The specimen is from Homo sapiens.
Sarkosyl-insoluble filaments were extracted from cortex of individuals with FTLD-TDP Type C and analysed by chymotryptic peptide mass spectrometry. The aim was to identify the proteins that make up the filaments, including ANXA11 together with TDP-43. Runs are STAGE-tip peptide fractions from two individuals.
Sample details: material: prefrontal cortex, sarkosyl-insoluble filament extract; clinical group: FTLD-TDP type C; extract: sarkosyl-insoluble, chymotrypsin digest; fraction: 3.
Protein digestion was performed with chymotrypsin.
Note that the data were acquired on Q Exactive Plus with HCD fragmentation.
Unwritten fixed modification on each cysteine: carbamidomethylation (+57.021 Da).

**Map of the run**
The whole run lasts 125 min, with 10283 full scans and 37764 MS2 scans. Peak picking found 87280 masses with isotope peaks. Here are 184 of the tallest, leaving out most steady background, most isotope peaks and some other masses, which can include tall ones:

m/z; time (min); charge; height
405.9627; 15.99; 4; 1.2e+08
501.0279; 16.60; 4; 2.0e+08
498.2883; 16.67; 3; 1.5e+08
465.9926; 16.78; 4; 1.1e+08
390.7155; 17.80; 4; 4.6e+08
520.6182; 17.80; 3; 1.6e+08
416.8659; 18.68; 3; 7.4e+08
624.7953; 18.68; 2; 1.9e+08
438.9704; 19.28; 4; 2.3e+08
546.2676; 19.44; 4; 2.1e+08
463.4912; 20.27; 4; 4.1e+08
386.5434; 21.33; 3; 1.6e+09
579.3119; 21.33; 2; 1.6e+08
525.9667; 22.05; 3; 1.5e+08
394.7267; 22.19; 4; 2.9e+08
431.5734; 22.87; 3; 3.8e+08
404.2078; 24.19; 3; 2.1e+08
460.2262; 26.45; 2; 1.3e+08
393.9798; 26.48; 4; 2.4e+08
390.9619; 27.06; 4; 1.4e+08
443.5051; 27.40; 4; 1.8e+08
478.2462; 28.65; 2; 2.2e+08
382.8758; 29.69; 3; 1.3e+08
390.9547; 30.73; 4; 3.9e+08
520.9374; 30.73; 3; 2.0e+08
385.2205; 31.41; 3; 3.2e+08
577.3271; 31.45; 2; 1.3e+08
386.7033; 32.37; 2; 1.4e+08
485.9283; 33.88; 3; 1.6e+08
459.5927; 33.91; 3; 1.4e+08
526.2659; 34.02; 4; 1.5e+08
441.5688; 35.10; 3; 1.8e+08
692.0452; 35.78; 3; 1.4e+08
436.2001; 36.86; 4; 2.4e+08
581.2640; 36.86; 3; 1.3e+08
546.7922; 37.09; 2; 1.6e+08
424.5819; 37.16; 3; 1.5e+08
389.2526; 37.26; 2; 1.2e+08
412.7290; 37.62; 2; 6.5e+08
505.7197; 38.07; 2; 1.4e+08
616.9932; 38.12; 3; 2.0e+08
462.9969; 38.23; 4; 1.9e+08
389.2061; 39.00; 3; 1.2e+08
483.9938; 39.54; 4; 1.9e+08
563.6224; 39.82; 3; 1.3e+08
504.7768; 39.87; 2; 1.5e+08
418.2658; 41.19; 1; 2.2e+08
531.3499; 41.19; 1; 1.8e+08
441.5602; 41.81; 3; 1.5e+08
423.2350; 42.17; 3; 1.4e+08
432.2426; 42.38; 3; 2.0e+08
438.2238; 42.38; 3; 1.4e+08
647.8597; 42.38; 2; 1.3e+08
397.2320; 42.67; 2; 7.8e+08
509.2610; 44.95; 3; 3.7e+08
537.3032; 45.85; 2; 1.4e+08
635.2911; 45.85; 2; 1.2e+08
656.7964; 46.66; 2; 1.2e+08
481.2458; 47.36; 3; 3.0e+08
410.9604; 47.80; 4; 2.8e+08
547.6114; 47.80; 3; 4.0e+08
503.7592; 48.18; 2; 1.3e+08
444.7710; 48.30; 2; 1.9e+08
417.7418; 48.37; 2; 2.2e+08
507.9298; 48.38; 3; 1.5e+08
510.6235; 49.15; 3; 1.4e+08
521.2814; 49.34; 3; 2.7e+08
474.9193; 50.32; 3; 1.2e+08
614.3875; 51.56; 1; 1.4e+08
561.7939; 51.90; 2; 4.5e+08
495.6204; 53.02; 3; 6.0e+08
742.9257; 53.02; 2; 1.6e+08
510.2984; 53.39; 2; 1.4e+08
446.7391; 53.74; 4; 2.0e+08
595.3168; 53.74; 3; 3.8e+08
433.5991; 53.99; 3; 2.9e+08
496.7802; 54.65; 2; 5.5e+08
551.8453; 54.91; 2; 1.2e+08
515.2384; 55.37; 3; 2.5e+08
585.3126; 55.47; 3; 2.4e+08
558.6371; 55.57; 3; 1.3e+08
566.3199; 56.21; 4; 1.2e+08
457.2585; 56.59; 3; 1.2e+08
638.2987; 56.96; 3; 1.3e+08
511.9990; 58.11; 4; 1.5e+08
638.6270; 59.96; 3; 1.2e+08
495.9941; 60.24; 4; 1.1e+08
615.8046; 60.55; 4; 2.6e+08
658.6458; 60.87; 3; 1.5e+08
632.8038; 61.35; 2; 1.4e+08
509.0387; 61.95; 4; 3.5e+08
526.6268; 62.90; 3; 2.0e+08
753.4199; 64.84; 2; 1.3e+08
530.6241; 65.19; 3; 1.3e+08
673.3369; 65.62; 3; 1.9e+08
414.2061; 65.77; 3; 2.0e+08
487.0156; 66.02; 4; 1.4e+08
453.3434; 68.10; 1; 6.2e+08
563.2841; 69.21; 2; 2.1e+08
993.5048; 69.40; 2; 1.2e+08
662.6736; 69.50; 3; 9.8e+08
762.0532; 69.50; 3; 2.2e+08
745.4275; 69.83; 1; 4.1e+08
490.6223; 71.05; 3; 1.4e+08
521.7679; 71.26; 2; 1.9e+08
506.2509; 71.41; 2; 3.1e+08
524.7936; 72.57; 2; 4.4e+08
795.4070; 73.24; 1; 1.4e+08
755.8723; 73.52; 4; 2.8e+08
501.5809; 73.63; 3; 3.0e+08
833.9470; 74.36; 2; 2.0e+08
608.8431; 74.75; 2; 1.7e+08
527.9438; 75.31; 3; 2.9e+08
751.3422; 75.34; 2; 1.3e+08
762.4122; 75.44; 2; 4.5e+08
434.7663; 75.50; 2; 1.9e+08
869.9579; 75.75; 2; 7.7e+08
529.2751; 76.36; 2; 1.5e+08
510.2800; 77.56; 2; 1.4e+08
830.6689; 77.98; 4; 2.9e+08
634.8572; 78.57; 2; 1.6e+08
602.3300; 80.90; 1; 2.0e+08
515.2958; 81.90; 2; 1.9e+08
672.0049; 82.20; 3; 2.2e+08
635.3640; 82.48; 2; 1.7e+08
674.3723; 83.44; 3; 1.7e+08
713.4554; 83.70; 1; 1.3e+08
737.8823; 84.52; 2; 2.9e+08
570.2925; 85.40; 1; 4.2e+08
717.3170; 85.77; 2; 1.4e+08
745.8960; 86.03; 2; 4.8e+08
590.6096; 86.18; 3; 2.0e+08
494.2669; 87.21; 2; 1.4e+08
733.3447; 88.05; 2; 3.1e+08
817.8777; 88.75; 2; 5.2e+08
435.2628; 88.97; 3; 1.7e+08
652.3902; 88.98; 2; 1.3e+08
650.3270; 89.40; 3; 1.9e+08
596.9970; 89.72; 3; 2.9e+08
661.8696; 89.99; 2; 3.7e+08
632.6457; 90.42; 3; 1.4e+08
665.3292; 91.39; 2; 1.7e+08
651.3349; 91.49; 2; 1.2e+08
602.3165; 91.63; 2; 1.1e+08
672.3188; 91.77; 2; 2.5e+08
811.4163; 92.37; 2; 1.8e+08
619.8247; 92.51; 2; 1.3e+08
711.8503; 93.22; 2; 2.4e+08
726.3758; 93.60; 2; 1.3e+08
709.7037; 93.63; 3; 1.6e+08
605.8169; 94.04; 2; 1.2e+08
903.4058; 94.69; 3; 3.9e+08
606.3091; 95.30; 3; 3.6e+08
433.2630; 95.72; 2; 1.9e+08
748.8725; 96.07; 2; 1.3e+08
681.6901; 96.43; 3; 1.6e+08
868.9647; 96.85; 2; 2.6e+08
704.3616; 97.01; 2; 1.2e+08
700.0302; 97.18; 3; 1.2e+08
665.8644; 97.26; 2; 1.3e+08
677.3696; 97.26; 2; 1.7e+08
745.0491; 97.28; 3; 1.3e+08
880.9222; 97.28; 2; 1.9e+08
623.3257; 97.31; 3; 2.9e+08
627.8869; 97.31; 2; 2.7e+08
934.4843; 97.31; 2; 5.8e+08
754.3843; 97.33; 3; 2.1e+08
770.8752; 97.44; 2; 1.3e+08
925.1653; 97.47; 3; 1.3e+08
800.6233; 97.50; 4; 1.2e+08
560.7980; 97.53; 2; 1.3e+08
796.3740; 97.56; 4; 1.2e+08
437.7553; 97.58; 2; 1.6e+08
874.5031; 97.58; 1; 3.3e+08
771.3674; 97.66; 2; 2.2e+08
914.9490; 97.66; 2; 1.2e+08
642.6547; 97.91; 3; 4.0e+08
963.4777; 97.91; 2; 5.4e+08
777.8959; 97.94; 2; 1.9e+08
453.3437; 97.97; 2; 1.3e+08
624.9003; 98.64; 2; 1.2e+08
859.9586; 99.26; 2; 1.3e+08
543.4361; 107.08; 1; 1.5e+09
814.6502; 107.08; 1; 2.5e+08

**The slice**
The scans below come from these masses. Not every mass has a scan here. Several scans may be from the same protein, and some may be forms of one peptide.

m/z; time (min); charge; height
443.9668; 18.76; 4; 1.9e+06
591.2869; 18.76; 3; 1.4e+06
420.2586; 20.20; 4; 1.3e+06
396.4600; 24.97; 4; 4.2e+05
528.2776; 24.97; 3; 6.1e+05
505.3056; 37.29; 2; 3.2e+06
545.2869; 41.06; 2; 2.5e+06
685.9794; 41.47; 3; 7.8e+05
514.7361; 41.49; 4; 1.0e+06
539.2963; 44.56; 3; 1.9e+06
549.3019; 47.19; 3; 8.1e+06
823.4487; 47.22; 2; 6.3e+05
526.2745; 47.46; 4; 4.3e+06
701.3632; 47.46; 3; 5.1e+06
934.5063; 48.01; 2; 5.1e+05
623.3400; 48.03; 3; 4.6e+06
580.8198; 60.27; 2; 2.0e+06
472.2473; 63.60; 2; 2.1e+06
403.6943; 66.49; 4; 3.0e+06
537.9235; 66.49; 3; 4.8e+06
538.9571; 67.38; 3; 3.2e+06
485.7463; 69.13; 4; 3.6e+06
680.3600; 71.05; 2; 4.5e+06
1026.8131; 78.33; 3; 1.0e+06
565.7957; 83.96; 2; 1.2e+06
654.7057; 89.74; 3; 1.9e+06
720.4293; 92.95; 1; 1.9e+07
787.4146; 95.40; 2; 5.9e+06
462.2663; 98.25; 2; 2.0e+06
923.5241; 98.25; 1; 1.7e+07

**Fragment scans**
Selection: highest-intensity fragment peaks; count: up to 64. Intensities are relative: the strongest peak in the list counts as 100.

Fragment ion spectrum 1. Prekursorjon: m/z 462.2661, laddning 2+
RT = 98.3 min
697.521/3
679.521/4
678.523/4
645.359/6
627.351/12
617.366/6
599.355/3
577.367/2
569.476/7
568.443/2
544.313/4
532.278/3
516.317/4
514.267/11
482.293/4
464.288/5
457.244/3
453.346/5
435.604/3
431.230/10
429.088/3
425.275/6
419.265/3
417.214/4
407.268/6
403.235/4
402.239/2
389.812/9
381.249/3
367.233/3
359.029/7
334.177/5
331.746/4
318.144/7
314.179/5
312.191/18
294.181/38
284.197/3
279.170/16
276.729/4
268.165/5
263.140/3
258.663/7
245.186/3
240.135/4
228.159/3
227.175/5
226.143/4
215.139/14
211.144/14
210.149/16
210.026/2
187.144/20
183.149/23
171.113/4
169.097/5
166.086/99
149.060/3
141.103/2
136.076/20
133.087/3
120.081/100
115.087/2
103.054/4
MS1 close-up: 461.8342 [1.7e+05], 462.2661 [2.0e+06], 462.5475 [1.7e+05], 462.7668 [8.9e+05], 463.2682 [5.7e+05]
Fragment matches: 120.081 F immonium | 136.076 Y immonium | 166.086 y1 | 171.113 b2 | 183.149 internal-PI-CO | 187.144 internal-IT-CO | 211.144 internal-PI | 215.139 internal-IT | 279.170 y2 | 294.181 internal-PIT-H2O | 312.191 internal-PIT | 318.144 internal-GYP | 334.177 b3 | 403.235 a4 | 425.275 internal-PITL | 431.230 b4 | 516.317 a5 | 544.313 b5 | 617.366 a6 | 627.351 b6-H2O | 645.359 b6
Candidate: IGYPITLF (0.95)
Source protein: Heat shock protein HSP 90-alpha (HSP90AA1, P07900) (or a close relative)

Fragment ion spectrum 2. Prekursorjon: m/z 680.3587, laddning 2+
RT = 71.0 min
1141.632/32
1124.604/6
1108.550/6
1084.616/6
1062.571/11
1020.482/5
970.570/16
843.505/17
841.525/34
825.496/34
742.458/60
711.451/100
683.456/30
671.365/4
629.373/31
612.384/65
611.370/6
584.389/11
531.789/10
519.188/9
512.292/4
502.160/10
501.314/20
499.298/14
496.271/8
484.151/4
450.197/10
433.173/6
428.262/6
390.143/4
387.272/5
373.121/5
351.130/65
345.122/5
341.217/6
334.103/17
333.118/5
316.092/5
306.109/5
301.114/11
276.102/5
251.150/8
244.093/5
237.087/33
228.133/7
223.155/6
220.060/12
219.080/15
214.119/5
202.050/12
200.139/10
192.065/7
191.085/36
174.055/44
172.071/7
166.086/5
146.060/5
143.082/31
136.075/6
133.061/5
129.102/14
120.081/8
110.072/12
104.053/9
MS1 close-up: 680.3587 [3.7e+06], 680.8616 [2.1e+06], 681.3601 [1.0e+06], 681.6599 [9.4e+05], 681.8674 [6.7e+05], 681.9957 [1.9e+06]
Fragment matches: 104.053 M immonium | 191.085 a2 | 219.080 b2 | 276.102 b3 | 301.114 internal-GNE | 341.217 internal-VLQ | 373.121 b4-NH3 | 387.272 y3 | 390.143 b4 | 501.314 y4 | 502.160 b5-NH3 | 512.292 internal-LQNR | 519.188 b5 | 629.373 y5 | 742.458 y6 | 841.525 y7 | 970.570 y8 | 1084.616 y9 | 1124.604 y10-NH3 | 1141.632 y10
Candidate: SMGNEVLQNRVL (0.99)
Source protein: Vacuolar protein sorting-associated protein 16 homolog (VPS16, Q9H269)

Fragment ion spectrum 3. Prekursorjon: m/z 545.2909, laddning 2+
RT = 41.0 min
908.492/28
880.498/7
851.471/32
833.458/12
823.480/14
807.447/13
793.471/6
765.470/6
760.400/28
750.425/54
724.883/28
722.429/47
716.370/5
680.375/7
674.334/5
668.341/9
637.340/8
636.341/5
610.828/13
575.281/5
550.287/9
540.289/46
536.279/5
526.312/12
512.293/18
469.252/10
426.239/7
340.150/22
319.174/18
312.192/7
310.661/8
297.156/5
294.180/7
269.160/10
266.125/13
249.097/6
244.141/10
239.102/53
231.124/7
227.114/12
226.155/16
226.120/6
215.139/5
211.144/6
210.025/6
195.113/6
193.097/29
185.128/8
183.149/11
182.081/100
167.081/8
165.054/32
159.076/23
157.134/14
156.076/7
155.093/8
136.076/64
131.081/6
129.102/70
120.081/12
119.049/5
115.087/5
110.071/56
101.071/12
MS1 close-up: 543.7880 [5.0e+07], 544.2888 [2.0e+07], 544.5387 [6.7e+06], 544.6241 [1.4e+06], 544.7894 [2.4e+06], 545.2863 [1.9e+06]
Fragment matches: 101.071 Q immonium | 131.081 internal-TG-CO | 136.076 Y immonium | 159.076 internal-TG | 182.081 y1 | 183.149 internal-PI-CO | 211.144 internal-PI | 215.139 internal-IT | 226.120 internal-PQ | 227.114 b2-NH3 | 239.102 y2 | 244.141 b2 | 294.180 internal-PIT-H2O | 297.156 internal-PQA | 310.661 b6-NH3++ | 312.192 internal-PIT | 319.174 b6++ | 340.150 y3 | 426.239 b8++ | 469.252 b4 | 512.293 a5 | 536.279 prec-H2O++ | 540.289 b5 | 550.287 y5 | 637.340 b6 | 722.429 a7 | 750.425 b7 | 823.480 a8 | 833.458 b8-H2O | 851.471 b8 | 880.498 a9 | 908.492 b9
Candidate: SRPQAPITGY (0.90)
Source protein: Fibronectin (FN1, P02751)

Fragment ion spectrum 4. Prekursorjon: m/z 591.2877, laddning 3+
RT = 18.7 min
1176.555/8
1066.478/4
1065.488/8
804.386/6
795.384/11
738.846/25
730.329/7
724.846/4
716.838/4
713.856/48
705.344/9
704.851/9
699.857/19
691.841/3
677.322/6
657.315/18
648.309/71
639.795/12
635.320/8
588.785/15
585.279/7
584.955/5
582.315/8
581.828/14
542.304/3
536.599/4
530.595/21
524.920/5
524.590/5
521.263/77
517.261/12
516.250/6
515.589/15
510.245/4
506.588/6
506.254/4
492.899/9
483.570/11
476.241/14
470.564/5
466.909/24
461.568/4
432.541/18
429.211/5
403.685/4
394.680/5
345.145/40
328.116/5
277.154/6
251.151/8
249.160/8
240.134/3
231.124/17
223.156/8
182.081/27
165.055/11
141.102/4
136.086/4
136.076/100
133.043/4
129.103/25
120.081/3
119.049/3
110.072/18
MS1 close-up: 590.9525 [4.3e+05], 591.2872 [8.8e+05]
Fragment matches: 110.072 H immonium | 133.043 a1 | 136.076 Y immonium | 182.081 y1 | 223.156 internal-HI-CO | 249.160 internal-IY-CO | 251.151 internal-HI | 277.154 internal-IY | 345.145 y2 | 394.680 b6-H2O++ | 403.685 b6++ | 584.955 prec-H2O+++ | 585.279 prec-NH3+++ | 588.785 b9++ | 648.309 b10-H2O++ | 657.315 b10++ | 677.322 b5 | 704.851 b11-H2O++ | 705.344 b11-NH3++ | 713.856 b11++ | 795.384 b12++ | 1176.555 b9
Candidate: CTRMKENQKHIYY selected as M+1 (0.99)
Source protein: Heat shock protein HSP 90-alpha (HSP90AA1, P07900)

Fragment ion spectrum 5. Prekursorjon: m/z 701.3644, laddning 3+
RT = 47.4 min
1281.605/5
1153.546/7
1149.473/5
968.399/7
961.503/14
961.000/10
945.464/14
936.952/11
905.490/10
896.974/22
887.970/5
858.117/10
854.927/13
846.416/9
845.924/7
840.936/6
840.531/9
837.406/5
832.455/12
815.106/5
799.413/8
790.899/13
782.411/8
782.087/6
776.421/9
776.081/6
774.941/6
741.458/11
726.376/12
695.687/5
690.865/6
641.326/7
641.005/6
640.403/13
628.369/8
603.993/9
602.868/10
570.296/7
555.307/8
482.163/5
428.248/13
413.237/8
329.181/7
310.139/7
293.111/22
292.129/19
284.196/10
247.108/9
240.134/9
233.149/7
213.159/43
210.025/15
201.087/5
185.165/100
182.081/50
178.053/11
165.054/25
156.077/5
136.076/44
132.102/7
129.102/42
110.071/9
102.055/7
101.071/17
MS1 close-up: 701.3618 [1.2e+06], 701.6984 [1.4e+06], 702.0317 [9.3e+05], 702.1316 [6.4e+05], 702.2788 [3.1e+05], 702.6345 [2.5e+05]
Fragment matches: 101.071 Q immonium | 102.055 E immonium | 110.071 H immonium | 136.076 Y immonium | 182.081 y1 | 185.165 a2 | 201.087 internal-AE | 213.159 b2 | 284.196 b3 | 292.129 y2-H2O | 293.111 y2-NH3 | 310.139 y2 | 329.181 internal-AEK | 413.237 b4 | 428.248 internal-VAEK | 482.163 internal-HNDD | 640.403 b6 | 695.687 prec-NH3+++ | 741.458 b7 | 774.941 b14++ | 832.455 b15++ | 887.970 b16-H2O++ | 896.974 b16++ | 936.952 y16-NH3++ | 945.464 y16++ | 961.000 b17++ | 961.503 b17++ isotope | 1149.473 y9
Candidate: LVAEKVTVITKHNDDEQY (0.99)
Source protein: Heat shock protein HSP 90-alpha (HSP90AA1, P07900) (or a close relative)

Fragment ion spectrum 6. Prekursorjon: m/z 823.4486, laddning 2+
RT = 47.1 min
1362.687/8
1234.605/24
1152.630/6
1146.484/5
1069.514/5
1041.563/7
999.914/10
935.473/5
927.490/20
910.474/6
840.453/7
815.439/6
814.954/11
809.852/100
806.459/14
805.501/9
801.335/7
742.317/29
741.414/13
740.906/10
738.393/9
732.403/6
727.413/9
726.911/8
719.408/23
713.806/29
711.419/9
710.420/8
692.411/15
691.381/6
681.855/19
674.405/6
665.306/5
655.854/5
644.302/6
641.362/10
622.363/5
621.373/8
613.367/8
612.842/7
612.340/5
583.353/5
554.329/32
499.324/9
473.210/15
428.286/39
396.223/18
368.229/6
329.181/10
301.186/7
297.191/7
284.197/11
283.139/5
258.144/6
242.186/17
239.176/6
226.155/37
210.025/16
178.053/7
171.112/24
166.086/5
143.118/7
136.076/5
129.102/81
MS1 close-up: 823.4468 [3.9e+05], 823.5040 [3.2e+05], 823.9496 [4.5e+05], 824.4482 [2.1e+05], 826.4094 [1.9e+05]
Fragment matches: 143.118 a2 | 166.086 y1 | 171.112 b2 | 258.144 internal-TGV | 284.197 b3 | 297.191 internal-PKA | 301.186 internal-KAT | 329.181 internal-ATGV | 554.329 internal-PKATGV | 583.353 b6 | 612.340 b12++ | 612.842 b12++ isotope | 622.363 y6 | 681.855 y13++ | 691.381 b14++ | 711.419 b7 | 719.408 y7 | 732.403 b15-NH3++ | 738.393 y14++ | 740.906 b15++ | 741.414 b15++ isotope | 840.453 b8 | 910.474 b9-NH3 | 927.490 b9 | 935.473 y9 | 1152.630 b11 | 1234.605 y12 | 1362.687 y13
Candidate: VAIKGNQESPKATGVF (0.99)
Source protein: Fibronectin (FN1, P02751)

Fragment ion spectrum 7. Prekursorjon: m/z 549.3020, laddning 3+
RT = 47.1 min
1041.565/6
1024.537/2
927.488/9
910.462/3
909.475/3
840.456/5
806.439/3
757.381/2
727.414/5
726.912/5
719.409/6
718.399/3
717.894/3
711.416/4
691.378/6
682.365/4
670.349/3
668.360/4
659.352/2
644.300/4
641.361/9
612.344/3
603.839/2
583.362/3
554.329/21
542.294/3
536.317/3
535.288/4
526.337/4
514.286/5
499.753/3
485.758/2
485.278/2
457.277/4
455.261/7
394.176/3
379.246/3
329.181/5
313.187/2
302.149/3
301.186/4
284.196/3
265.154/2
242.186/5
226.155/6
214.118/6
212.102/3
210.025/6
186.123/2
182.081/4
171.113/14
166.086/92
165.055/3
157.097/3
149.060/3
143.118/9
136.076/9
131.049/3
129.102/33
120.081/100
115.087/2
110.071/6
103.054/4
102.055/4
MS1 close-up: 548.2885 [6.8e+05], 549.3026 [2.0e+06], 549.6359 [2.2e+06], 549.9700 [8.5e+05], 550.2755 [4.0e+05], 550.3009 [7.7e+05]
Same neutral mass as scan 6, at another charge and at about the same time. The peaks in common include scan 6's b6, b7, b8, b9, b12++, b14++, y1 and y7.
Fragment matches: 102.055 E immonium | 120.081 F immonium | 129.102 internal-GV-CO | 143.118 a2 | 157.097 internal-GV | 166.086 y1 | 171.113 b2 | 186.123 internal-KG | 226.155 b5-H2O++ | 242.186 internal-IK | 265.154 y2 | 284.196 b3 | 301.186 internal-KAT | 313.187 internal-SPK | 329.181 internal-ATGV | 455.261 internal-PKATG | 554.329 internal-PKATGV | 583.362 b6 | 612.344 b12++ | 682.365 b14-H2O++ | 691.378 b14++ | 711.416 b7 | 719.409 y7 | 806.439 y8 | 840.456 b8 | 909.475 b9-H2O | 910.462 b9-NH3 | 927.488 b9 | 1024.537 b10
Candidate: VAIKGNQESPKATGVF (0.99)
Source protein: Fibronectin (FN1, P02751)

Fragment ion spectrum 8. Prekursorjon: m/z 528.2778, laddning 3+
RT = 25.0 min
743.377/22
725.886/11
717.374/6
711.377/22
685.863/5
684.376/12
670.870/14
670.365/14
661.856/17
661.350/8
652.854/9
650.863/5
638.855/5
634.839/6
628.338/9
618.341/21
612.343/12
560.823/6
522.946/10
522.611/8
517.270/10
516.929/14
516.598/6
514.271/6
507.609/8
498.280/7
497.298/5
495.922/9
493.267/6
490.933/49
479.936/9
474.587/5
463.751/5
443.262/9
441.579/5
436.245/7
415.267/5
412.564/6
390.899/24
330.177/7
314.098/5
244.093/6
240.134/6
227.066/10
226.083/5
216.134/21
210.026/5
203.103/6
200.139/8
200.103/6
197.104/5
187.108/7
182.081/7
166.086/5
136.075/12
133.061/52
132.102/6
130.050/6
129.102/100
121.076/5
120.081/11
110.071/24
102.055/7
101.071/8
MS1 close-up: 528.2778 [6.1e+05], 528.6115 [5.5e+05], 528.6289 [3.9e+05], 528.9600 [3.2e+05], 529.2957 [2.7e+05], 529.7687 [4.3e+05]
Fragment matches: 101.071 Q immonium | 102.055 E immonium | 110.071 H immonium | 133.061 y1 | 216.134 b2 | 244.093 y2-NH3 | 330.177 b3 | 415.267 a4 | 443.262 b4 | 560.823 b10++ | 618.341 b11++ | 652.854 b12-H2O++ | 661.856 b12++ | 717.374 b13-NH3++ | 725.886 b13++
Candidate: SKNIKLGIHEDSQN (0.99)
Source protein: Heat shock protein HSP 90-alpha (HSP90AA1, P07900)

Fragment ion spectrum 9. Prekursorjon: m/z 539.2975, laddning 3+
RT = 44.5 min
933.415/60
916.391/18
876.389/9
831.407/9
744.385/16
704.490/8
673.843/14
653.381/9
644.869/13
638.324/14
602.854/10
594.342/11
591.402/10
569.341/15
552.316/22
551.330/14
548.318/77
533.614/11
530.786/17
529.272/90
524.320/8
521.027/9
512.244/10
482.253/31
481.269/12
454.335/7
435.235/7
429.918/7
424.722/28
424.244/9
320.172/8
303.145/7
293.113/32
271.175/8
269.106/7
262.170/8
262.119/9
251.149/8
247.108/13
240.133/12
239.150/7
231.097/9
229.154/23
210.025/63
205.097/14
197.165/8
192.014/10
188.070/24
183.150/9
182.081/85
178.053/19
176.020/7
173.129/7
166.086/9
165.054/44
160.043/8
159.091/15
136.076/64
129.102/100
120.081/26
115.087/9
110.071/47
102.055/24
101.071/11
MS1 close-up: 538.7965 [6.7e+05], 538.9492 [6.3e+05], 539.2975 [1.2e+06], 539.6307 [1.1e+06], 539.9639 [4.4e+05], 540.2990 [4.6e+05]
Fragment matches: 101.071 Q immonium | 102.055 E immonium | 110.071 H immonium | 136.076 Y immonium | 182.081 y1 | 293.113 y2-H2O | 454.335 b4 | 533.614 prec-NH3+++ | 591.402 b5 | 594.342 b10-NH3++ | 602.854 b10++ | 638.324 y10++ | 644.869 b11-NH3++ | 653.381 b11++ | 704.490 b6 | 744.385 y12++
Candidate: KVILHLKEDQTEY (0.90)
Source protein: Heat shock protein HSP 90-alpha (HSP90AA1, P07900) (or a close relative)

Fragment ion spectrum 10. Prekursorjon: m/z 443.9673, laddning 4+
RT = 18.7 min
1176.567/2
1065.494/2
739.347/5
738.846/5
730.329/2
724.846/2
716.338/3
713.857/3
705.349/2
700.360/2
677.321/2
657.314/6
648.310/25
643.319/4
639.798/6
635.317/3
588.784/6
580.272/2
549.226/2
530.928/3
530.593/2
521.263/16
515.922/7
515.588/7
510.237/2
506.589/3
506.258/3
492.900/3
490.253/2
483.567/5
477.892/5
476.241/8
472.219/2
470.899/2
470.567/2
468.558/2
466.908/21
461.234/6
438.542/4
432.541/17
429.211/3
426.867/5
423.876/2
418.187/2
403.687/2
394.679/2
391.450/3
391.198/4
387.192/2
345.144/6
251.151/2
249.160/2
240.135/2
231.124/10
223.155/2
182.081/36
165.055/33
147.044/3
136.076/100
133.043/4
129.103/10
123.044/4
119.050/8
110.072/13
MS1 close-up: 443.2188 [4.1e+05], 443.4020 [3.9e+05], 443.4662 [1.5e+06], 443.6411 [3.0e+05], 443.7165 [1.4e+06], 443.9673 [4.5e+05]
Fragment matches: 110.072 H immonium | 133.043 a1 | 136.076 Y immonium | 182.081 y1 | 223.155 internal-HI-CO | 251.151 internal-HI | 345.144 y2 | 394.679 b6-H2O++ | 403.687 b6++ | 418.187 b3 | 438.542 b10+++ | 476.241 b11+++ | 530.593 b12+++ | 530.928 b12+++ isotope | 549.226 b4 | 580.272 b9-NH3++ | 588.784 b9++ | 648.310 b10-H2O++ | 657.314 b10++ | 677.321 b5 | 705.349 b11-NH3++ | 713.857 b11++ | 1176.567 b9
Candidate: CTRMKENQKHIYY selected as M+2 (0.99)
Source protein: Heat shock protein HSP 90-alpha (HSP90AA1, P07900)

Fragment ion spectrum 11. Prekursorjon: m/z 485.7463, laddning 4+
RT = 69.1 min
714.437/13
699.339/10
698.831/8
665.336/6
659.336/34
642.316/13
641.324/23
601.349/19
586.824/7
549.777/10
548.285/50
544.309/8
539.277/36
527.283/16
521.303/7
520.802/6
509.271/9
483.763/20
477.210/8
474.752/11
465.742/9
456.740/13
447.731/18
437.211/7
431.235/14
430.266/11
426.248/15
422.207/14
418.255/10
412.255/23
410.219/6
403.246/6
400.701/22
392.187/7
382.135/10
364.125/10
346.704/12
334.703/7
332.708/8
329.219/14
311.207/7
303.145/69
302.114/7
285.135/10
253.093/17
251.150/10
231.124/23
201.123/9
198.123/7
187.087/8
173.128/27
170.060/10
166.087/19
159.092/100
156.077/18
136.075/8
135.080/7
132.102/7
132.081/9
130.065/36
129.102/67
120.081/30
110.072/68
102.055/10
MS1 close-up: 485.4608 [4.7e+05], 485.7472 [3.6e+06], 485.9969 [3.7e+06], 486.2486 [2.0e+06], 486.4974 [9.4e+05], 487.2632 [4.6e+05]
Fragment matches: 102.055 E immonium | 110.072 H immonium | 120.081 F immonium | 159.092 W immonium | 166.087 y1 | 198.123 b2-H2O | 201.123 y5+++ | 251.150 internal-HL | 253.093 internal-DH | 285.135 y2-H2O | 302.114 internal-DW | 303.145 y2 | 311.207 b3-H2O | 329.219 b3 | 364.125 internal-EDH-H2O | 382.135 internal-EDH | 412.255 b4-H2O | 426.248 y7++ | 430.266 b4 | 431.235 y3 | 474.752 y8-H2O++ | 483.763 y8++ | 527.283 b5-NH3 | 539.277 y9-H2O++ | 544.309 b5 | 548.285 y9++ | 601.349 y5 | 641.324 y10++ | 642.316 b6-NH3 | 659.336 b6 | 698.831 y11++ | 699.339 y11++ isotope | 714.437 y6
Candidate: KSLTNDWEDHLAVKHF (0.99)
Source protein: Heat shock protein HSP 90-alpha (HSP90AA1, P07900) (or a close relative)

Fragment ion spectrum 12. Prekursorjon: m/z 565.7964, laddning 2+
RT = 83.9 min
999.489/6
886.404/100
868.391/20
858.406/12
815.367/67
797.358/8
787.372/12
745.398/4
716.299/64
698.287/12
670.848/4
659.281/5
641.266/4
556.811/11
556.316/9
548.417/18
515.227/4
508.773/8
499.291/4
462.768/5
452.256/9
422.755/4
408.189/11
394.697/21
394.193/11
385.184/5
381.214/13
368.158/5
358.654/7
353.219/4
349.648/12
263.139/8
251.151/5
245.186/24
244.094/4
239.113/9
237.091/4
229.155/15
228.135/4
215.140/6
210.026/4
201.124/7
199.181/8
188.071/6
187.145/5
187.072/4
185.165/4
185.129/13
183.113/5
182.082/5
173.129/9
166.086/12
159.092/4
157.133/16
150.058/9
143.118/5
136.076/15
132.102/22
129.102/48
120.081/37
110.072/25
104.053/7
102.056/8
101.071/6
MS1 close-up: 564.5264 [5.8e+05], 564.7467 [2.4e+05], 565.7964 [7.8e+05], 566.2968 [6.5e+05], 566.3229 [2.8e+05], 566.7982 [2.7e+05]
Fragment matches: 102.056 E immonium | 110.072 H immonium | 120.081 F immonium | 132.102 y1 | 157.133 internal-AI-CO | 185.129 internal-AI | 228.135 internal-GVA | 239.113 b2 | 245.186 y2 | 349.648 b7-H2O++ | 358.654 b7++ | 368.158 b3 | 408.189 b8++ | 515.227 b4 | 641.266 b6-H2O | 659.281 b6 | 698.287 b7-H2O | 716.299 b7 | 787.372 a8 | 797.358 b8-H2O | 815.367 b8 | 858.406 a9 | 868.391 b9-H2O | 886.404 b9 | 999.489 b10
Candidate: HTEFGSGVAIL (0.99)
Source protein: Vacuolar protein sorting-associated protein 16 homolog (VPS16, Q9H269)

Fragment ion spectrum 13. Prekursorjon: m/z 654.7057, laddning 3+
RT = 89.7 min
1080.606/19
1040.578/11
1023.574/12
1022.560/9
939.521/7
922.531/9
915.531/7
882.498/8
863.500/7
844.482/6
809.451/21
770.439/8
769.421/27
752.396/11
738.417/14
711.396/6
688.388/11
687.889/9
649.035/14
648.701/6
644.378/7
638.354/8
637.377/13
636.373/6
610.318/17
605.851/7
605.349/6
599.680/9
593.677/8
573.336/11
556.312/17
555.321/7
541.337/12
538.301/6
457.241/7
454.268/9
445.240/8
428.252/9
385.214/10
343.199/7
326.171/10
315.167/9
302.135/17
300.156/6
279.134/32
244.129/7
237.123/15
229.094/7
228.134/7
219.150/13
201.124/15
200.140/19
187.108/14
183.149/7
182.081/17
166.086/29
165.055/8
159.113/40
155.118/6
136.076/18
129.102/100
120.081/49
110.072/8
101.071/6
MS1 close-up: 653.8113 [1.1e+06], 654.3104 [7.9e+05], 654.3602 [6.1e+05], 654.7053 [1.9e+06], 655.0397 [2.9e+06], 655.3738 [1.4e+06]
Fragment matches: 120.081 F immonium | 166.086 y1 | 200.140 b2 | 228.134 internal-IN | 229.094 internal-NN | 237.123 y2 | 300.156 internal-ADL | 315.167 b3 | 343.199 internal-GTIA | 385.214 b7++ | 428.252 b4 | 541.337 b5 | 610.318 y6 | 637.377 b6-H2O | 638.354 b6-NH3 | 648.701 prec-H2O+++ | 649.035 prec-NH3+++ | 711.396 y14++ | 738.417 y7 | 752.396 b7-NH3 | 769.421 b7 | 809.451 y8 | 863.500 b17++ | 882.498 b8 | 922.531 y9 | 939.521 b9 | 1022.560 b10-H2O | 1023.574 y10 | 1040.578 b10 | 1080.606 y11
Candidate: KADLINNLGTIAKSGTKAF (0.99)
Source protein: Heat shock protein HSP 90-alpha (HSP90AA1, P07900) (or a close relative)

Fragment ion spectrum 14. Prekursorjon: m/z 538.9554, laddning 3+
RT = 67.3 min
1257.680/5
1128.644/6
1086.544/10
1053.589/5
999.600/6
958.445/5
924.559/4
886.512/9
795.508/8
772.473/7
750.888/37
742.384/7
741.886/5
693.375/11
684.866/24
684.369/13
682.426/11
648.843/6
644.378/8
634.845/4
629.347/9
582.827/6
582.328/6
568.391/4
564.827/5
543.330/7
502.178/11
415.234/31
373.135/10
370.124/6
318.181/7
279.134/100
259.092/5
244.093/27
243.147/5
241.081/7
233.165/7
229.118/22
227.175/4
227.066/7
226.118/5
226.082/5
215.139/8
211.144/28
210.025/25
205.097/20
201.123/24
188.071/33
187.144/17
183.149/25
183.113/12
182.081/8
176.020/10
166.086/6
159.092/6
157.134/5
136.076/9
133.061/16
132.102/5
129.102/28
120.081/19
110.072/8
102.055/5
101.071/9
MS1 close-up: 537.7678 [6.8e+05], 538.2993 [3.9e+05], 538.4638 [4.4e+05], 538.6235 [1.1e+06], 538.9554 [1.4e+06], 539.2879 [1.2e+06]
Fragment matches: 101.071 Q immonium | 102.055 E immonium | 159.092 W immonium | 201.123 a2 | 205.097 y1 | 229.118 b2 | 318.181 y2 | 373.135 internal-DQE | 415.234 y3 | 502.178 internal-DQEE | 543.330 y4 | 564.827 y9++ | 629.347 y10++ | 644.378 y5 | 648.843 b11++ | 684.369 y11-H2O++ | 684.866 y11-NH3++ | 693.375 y11++ | 741.886 y12-H2O++ | 742.384 y12-H2O++ isotope | 750.888 y12++ | 772.473 y6 | 886.512 y7 | 999.600 y8 | 1128.644 y9 | 1257.680 y10
Candidate: IDQEELNKTKPIW selected as M+1 (0.99)
Source protein: Heat shock protein HSP 90-alpha (HSP90AA1, P07900) (or a close relative)

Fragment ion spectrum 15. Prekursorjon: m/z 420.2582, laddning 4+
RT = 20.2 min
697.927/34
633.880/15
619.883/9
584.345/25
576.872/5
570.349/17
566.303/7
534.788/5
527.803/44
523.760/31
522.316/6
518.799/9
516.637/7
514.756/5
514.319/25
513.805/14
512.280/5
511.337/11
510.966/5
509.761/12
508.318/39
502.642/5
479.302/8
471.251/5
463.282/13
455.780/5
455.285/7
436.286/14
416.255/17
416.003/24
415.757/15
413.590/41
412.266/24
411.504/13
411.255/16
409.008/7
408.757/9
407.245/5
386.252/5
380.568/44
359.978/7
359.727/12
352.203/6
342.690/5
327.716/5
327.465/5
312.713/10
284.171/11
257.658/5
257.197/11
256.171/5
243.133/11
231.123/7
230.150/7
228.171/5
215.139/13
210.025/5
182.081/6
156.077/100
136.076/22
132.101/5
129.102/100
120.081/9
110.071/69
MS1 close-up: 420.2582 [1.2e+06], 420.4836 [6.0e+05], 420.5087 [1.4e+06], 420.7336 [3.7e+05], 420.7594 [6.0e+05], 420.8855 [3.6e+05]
Fragment matches: 110.071 H immonium | 156.077 y1 | 215.139 a2 | 228.171 internal-VK | 243.133 b2 | 256.171 y4++ | 257.197 internal-KK | 284.171 y2 | 312.713 y5++ | 327.465 y10++++ | 327.716 y10++++ isotope | 342.690 b5++ | 352.203 b8+++ | 359.727 y11++++ | 359.978 y11++++ isotope | 412.266 y3 | 415.757 prec-H2O++++ | 416.003 prec-NH3++++ | 416.255 prec-NH3++++ isotope | 436.286 y10+++ | 463.282 b7++ | 479.302 y11+++ | 508.318 b12+++ | 511.337 y4 | 518.799 b8-H2O++ | 522.316 y12+++ | 527.803 b8++ | 584.345 b9++ | 633.880 b10++ | 697.927 b11++
Candidate: LEERRIKEIVKKH (0.99)
Source protein: Heat shock protein HSP 90-alpha (HSP90AA1, P07900) (or a close relative)

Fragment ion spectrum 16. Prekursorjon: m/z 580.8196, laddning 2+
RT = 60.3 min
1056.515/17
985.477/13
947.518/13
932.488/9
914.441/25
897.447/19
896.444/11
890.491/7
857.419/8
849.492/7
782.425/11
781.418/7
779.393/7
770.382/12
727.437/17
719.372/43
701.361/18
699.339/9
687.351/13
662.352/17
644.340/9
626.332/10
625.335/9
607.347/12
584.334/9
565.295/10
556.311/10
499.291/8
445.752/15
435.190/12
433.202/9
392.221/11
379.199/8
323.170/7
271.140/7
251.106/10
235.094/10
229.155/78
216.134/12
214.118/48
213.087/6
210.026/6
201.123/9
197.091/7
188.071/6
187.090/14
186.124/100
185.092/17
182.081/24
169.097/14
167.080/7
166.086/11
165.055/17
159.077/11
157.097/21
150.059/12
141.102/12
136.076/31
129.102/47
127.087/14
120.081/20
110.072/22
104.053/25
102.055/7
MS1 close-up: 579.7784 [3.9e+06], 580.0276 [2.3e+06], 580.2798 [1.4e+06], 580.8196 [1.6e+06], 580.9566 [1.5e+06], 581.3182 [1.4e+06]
Fragment matches: 136.076 Y immonium | 186.124 a2 | 197.091 b2-NH3 | 214.118 b2 | 229.155 y2 | 271.140 b3 | 379.199 internal-SKY | 392.221 y3 | 445.752 y8++ | 499.291 internal-PSVSK | 607.347 y5 | 662.352 internal-PSVSKY | 890.491 y8 | 932.488 b9 | 947.518 y9
Candidate: NVGPSVSKYPL (0.99)
Source protein: Fibronectin (FN1, P02751)

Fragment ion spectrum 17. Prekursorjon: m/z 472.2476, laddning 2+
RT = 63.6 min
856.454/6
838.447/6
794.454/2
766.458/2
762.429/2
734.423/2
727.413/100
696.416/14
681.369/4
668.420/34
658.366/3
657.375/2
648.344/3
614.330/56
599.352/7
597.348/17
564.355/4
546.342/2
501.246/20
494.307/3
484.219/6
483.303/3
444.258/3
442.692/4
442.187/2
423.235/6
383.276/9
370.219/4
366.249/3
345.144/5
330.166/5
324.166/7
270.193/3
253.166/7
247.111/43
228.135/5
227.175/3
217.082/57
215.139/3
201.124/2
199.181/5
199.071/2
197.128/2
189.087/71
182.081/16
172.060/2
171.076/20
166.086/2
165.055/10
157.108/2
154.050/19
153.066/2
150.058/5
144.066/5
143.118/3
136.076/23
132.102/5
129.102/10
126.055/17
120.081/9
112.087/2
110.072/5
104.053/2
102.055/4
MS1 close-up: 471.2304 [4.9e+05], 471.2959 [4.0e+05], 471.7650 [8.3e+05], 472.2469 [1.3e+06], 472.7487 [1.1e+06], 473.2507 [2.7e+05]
Fragment matches: 102.055 E immonium | 112.087 R-NH3 immonium | 136.076 Y immonium | 182.081 y1 | 189.087 a2 | 199.071 b2-H2O | 199.181 internal-LL-CO | 217.082 b2 | 227.175 internal-LL | 270.193 internal-LR | 330.166 b3 | 345.144 y2 | 383.276 internal-LLR | 484.219 y3-NH3 | 501.246 y3 | 546.342 internal-LLRY | 599.352 b5 | 614.330 y4 | 727.413 y5 | 838.447 y6-H2O | 856.454 y6
Candidate: SELLRYY (0.95)
Source protein: Heat shock protein HSP 90-alpha (HSP90AA1, P07900)

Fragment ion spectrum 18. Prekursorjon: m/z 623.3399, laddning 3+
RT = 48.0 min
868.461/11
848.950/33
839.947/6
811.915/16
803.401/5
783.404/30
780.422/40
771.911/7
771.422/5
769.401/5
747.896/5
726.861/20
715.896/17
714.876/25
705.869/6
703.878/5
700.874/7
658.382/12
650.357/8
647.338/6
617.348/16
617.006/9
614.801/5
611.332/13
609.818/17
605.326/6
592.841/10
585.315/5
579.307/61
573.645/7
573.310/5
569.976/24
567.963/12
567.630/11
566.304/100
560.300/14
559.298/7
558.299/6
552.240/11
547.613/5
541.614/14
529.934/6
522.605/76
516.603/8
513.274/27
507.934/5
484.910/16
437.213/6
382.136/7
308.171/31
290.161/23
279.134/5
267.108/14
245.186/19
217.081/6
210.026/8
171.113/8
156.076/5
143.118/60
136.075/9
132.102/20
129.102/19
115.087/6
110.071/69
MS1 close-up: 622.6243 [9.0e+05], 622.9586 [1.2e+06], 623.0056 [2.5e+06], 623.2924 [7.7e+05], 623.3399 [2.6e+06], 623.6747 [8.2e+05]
Fragment matches: 110.071 H immonium | 132.102 y1 | 143.118 a2 | 171.113 b2 | 245.186 y2 | 290.161 b3-H2O | 308.171 b3 | 382.136 internal-HED | 437.213 b4 | 552.240 b5 | 566.304 y14+++ | 617.006 prec-H2O+++ | 647.338 b11++ | 658.382 y11++ | 703.878 b12++ | 715.896 y12++ | 771.422 y13-H2O++ | 771.911 y13-NH3++ | 780.422 y13++ | 803.401 b14-NH3++ | 811.915 b14++ | 839.947 y14-H2O++ | 848.950 y14++ | 868.461 b15++
Candidate: GIHEDSQNRKKLSELL selected as M+1 (0.99)
Source protein: Heat shock protein HSP 90-alpha (HSP90AA1, P07900)

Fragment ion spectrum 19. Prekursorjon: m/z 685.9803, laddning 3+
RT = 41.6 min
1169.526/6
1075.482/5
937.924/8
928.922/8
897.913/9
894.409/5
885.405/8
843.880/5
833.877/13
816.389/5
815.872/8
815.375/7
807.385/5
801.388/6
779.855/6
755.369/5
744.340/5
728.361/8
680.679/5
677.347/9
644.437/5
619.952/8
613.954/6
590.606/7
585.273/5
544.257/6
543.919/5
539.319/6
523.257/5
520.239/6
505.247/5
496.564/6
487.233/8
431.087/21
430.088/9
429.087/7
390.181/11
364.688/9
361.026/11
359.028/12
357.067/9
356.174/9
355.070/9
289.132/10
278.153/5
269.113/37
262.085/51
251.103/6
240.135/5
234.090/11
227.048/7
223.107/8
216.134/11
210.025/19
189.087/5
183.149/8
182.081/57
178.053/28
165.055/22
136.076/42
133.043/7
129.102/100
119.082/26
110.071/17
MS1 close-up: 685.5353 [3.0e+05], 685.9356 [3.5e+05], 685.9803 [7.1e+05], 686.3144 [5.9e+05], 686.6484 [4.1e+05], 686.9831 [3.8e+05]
Fragment matches: 110.071 H immonium | 133.043 C(cam) immonium | 136.076 Y immonium | 182.081 y1 | 234.090 a2 | 251.103 y2-H2O | 262.085 b2 | 269.113 y2 | 390.181 b3 | 487.233 b4 | 539.319 internal-PIAEK | 744.340 b12++ | 779.855 b13++ | 815.375 b14++ | 815.872 b14++ isotope | 833.877 y15++ | 843.880 b15++ | 885.405 b16-H2O++ | 894.409 b16++ | 897.913 y16++ | 928.922 b17-H2O++ | 937.924 b17++
Candidate: TCKPIAEKCFDHAAGTSY (0.99)
Source protein: Fibronectin (FN1, P02751)

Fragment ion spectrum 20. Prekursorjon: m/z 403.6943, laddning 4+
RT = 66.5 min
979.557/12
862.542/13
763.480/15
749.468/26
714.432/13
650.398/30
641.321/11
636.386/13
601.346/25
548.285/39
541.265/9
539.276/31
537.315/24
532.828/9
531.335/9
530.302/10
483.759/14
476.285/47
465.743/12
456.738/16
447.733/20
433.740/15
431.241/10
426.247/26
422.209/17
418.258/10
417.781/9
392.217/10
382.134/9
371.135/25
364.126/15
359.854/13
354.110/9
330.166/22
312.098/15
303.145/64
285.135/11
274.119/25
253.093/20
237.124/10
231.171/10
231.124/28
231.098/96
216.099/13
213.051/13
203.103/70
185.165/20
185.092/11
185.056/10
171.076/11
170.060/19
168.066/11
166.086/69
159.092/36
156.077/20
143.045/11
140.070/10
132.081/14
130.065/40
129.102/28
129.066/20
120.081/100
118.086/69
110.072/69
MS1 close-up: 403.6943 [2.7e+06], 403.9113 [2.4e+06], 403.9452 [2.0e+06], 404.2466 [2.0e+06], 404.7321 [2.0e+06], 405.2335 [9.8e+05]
Against scan 11, the neutral mass is about 328.21 Da lighter. The peaks in common include scan 11's y2, y3, y5, y6, y7++, y8++, y9++ and y10++. Shifted by that mass: that scan's b5 to 216.099 (b2 here).
Fragment matches: 110.072 H immonium | 120.081 F immonium | 159.092 W immonium | 166.086 y1 | 216.099 b2 | 285.135 y2-H2O | 303.145 y2 | 364.126 internal-EDH-H2O | 382.134 internal-EDH | 426.247 y7++ | 431.241 y3 | 483.759 y8++ | 530.302 y4 | 539.276 y9-H2O++ | 548.285 y9++ | 601.346 y5 | 641.321 y10++ | 714.432 y6
Candidate: TNDWEDHLAVKHF (0.99)
Source protein: Heat shock protein HSP 90-alpha (HSP90AA1, P07900) (or a close relative)

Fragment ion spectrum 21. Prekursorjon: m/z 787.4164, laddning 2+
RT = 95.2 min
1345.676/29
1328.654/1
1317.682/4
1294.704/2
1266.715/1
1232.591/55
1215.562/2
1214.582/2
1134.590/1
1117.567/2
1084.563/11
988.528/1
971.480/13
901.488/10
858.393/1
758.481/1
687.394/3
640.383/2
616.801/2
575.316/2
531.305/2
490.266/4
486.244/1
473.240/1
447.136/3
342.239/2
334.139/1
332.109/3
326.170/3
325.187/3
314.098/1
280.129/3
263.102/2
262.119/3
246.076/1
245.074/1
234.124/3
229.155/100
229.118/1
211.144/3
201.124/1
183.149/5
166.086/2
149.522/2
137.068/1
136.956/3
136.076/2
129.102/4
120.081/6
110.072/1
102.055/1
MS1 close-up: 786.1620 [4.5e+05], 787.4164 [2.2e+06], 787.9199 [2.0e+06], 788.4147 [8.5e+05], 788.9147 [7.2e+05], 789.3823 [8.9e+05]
Fragment matches: 102.055 E immonium | 120.081 F immonium | 201.124 internal-DL-CO | 211.144 y2-H2O | 229.118 internal-DL | 229.155 y2 | 234.124 a2 | 262.119 b2 | 314.098 internal-DSE-H2O | 326.170 internal-DLP | 332.109 internal-DSE | 342.239 y3 | 447.136 internal-DSED | 531.305 b4 | 616.801 b11++ | 687.394 b6 | 901.488 b8 | 988.528 b9 | 1117.567 b10 | 1214.582 b11-H2O | 1215.562 b11-NH3 | 1232.591 b11 | 1294.704 y12-H2O | 1317.682 a12 | 1328.654 b12-NH3 | 1345.676 b12
Candidate: NFIRGVVDSEDLPL (0.99)
Source protein: Heat shock protein HSP 90-alpha (HSP90AA1, P07900) (or a close relative)

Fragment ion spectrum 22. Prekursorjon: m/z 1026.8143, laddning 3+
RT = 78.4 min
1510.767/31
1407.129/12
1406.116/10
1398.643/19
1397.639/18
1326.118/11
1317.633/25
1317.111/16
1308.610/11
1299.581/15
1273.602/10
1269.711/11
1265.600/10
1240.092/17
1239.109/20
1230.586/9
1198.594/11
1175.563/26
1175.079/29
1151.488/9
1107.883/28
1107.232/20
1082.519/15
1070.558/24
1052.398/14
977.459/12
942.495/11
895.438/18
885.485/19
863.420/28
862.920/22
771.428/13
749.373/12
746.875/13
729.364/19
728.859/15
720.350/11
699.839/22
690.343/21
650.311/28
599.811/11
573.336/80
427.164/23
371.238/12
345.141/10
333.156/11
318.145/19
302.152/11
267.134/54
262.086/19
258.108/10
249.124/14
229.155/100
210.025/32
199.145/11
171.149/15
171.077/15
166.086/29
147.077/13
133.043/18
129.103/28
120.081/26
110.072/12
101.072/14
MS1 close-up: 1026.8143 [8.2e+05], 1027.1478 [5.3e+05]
Fragment matches: 101.072 Q immonium | 110.072 H immonium | 120.081 F immonium | 133.043 C(cam) immonium | 166.086 y1 | 171.149 internal-VV-CO | 199.145 internal-VV | 249.124 y2-H2O | 262.086 internal-CT | 267.134 y2 | 371.238 b3 | 427.164 y3 | 573.336 b5 | 599.811 b11++ | 720.350 b14-NH3++ | 728.859 b14++ | 729.364 b14++ isotope | 771.428 b7 | 885.485 b8 | 942.495 b9 | 1052.398 y9 | 1070.558 b10 | 1151.488 y10 | 1175.079 b22++ | 1198.594 b11 | 1230.586 b23-NH3++ | 1239.109 b23++ | 1273.602 b24-H2O++ | 1317.111 b25-H2O++ | 1317.633 b25-NH3++ | 1326.118 b25++ | 1397.639 b26-NH3++
Candidate: RITTTPTNGQQGNSLEEVVHADQSSCTF selected as M+1 (0.99)
Source protein: Fibronectin (FN1, P02751)

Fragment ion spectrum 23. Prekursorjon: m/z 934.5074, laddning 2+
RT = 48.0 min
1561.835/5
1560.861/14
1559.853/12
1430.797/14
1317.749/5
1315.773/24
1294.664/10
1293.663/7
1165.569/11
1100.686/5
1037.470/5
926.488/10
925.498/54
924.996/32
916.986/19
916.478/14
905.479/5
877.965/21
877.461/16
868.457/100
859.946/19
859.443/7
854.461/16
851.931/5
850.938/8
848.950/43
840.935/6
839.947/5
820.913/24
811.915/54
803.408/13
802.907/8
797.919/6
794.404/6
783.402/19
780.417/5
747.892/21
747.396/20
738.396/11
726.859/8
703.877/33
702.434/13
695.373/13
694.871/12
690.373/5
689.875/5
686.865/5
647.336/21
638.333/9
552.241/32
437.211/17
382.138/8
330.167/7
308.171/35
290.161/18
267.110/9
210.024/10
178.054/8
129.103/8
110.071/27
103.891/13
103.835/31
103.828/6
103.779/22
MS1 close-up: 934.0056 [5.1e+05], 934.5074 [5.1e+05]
Fragment matches: 110.071 H immonium | 267.110 internal-HE | 290.161 b3-H2O | 308.171 b3 | 330.167 internal-LSE | 382.138 internal-HED | 437.211 b4 | 552.241 b5 | 638.333 b11-H2O++ | 647.336 b11++ | 694.871 b12-H2O++ | 695.373 b12-NH3++ | 702.434 y6 | 703.877 b12++ | 738.396 b13-H2O++ | 747.396 b13++ | 747.892 b13++ isotope | 780.417 y13++ | 802.907 b14-H2O++ | 803.408 b14-NH3++ | 811.915 b14++ | 839.947 y14-H2O++ | 848.950 y14++ | 859.443 b15-H2O++ | 859.946 b15-NH3++ | 868.457 b15++ | 924.996 prec-H2O++ | 925.498 prec-NH3++ | 1037.470 b9 | 1100.686 y9 | 1165.569 b10 | 1293.663 b11 | 1294.664 b11 isotope | 1315.773 y11 | 1430.797 y12 | 1559.853 y13 | 1560.861 y13 isotope
Candidate: GIHEDSQNRKKLSELL selected as M+1 (0.99)
Source protein: Heat shock protein HSP 90-alpha (HSP90AA1, P07900)

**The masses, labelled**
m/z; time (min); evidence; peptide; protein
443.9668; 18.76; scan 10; CTRMKENQKHIYY selected as M+2; HSP90AA1
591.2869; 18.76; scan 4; CTRMKENQKHIYY selected as M+1; HSP90AA1
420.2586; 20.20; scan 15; LEERRIKEIVKKH; HSP90AA1 (or a close relative)
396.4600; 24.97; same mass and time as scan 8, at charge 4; SKNIKLGIHEDSQN; HSP90AA1
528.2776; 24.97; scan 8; SKNIKLGIHEDSQN; HSP90AA1
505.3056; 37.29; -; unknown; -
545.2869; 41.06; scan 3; SRPQAPITGY; FN1
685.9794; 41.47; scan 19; TCKPIAEKCFDHAAGTSY; FN1
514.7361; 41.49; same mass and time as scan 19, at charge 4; TCKPIAEKCFDHAAGTSY; FN1
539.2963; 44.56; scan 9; KVILHLKEDQTEY; HSP90AA1 (or a close relative)
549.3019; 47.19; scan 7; VAIKGNQESPKATGVF; FN1
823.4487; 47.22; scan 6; VAIKGNQESPKATGVF; FN1
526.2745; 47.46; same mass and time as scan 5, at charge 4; LVAEKVTVITKHNDDEQY; HSP90AA1 (or a close relative)
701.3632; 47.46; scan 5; LVAEKVTVITKHNDDEQY; HSP90AA1 (or a close relative)
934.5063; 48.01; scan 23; GIHEDSQNRKKLSELL selected as M+1; HSP90AA1
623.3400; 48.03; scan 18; GIHEDSQNRKKLSELL selected as M+1; HSP90AA1
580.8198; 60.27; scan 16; NVGPSVSKYPL; FN1
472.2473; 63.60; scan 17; SELLRYY; HSP90AA1
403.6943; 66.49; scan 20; TNDWEDHLAVKHF; HSP90AA1 (or a close relative)
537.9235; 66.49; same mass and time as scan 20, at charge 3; TNDWEDHLAVKHF; HSP90AA1 (or a close relative)
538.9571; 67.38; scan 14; IDQEELNKTKPIW selected as M+1; HSP90AA1 (or a close relative)
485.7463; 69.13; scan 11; KSLTNDWEDHLAVKHF; HSP90AA1 (or a close relative)
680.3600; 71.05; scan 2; SMGNEVLQNRVL; VPS16
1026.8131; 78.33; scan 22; RITTTPTNGQQGNSLEEVVHADQSSCTF selected as M+1; FN1
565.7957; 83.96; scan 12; HTEFGSGVAIL; VPS16
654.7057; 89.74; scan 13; KADLINNLGTIAKSGTKAF; HSP90AA1 (or a close relative)
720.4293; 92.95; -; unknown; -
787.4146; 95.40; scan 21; NFIRGVVDSEDLPL; HSP90AA1 (or a close relative)
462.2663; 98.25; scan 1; IGYPITLF; HSP90AA1 (or a close relative)
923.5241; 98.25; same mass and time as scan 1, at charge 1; IGYPITLF; HSP90AA1 (or a close relative)

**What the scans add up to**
- Scans 1, 4, 5, 8, 9, 10, 11, 13, 14, 15, 17, 18, 20, 21 and 23: 13 peptides of Heat shock protein HSP 90-alpha (HSP90AA1, P07900). These scans cover residues 100-118, 143-160, 185-210, 214-221, 285-297, 314-329, 383-396, 442-466 and 481-493 of its 732 residues. 9 of the peptides could also come from a close relative.
- Scans 2 and 12: 2 peptides of Vacuolar protein sorting-associated protein 16 homolog (VPS16, Q9H269). These scans cover residues 120-131 and 137-147 of its 839 residues.
- Scans 3, 6, 7, 16, 19 and 22: 5 peptides of Fibronectin (FN1, P02751). These scans cover residues 178-195, 832-841, 1043-1053, 1067-1082 and 1207-1234 of its 2477 residues.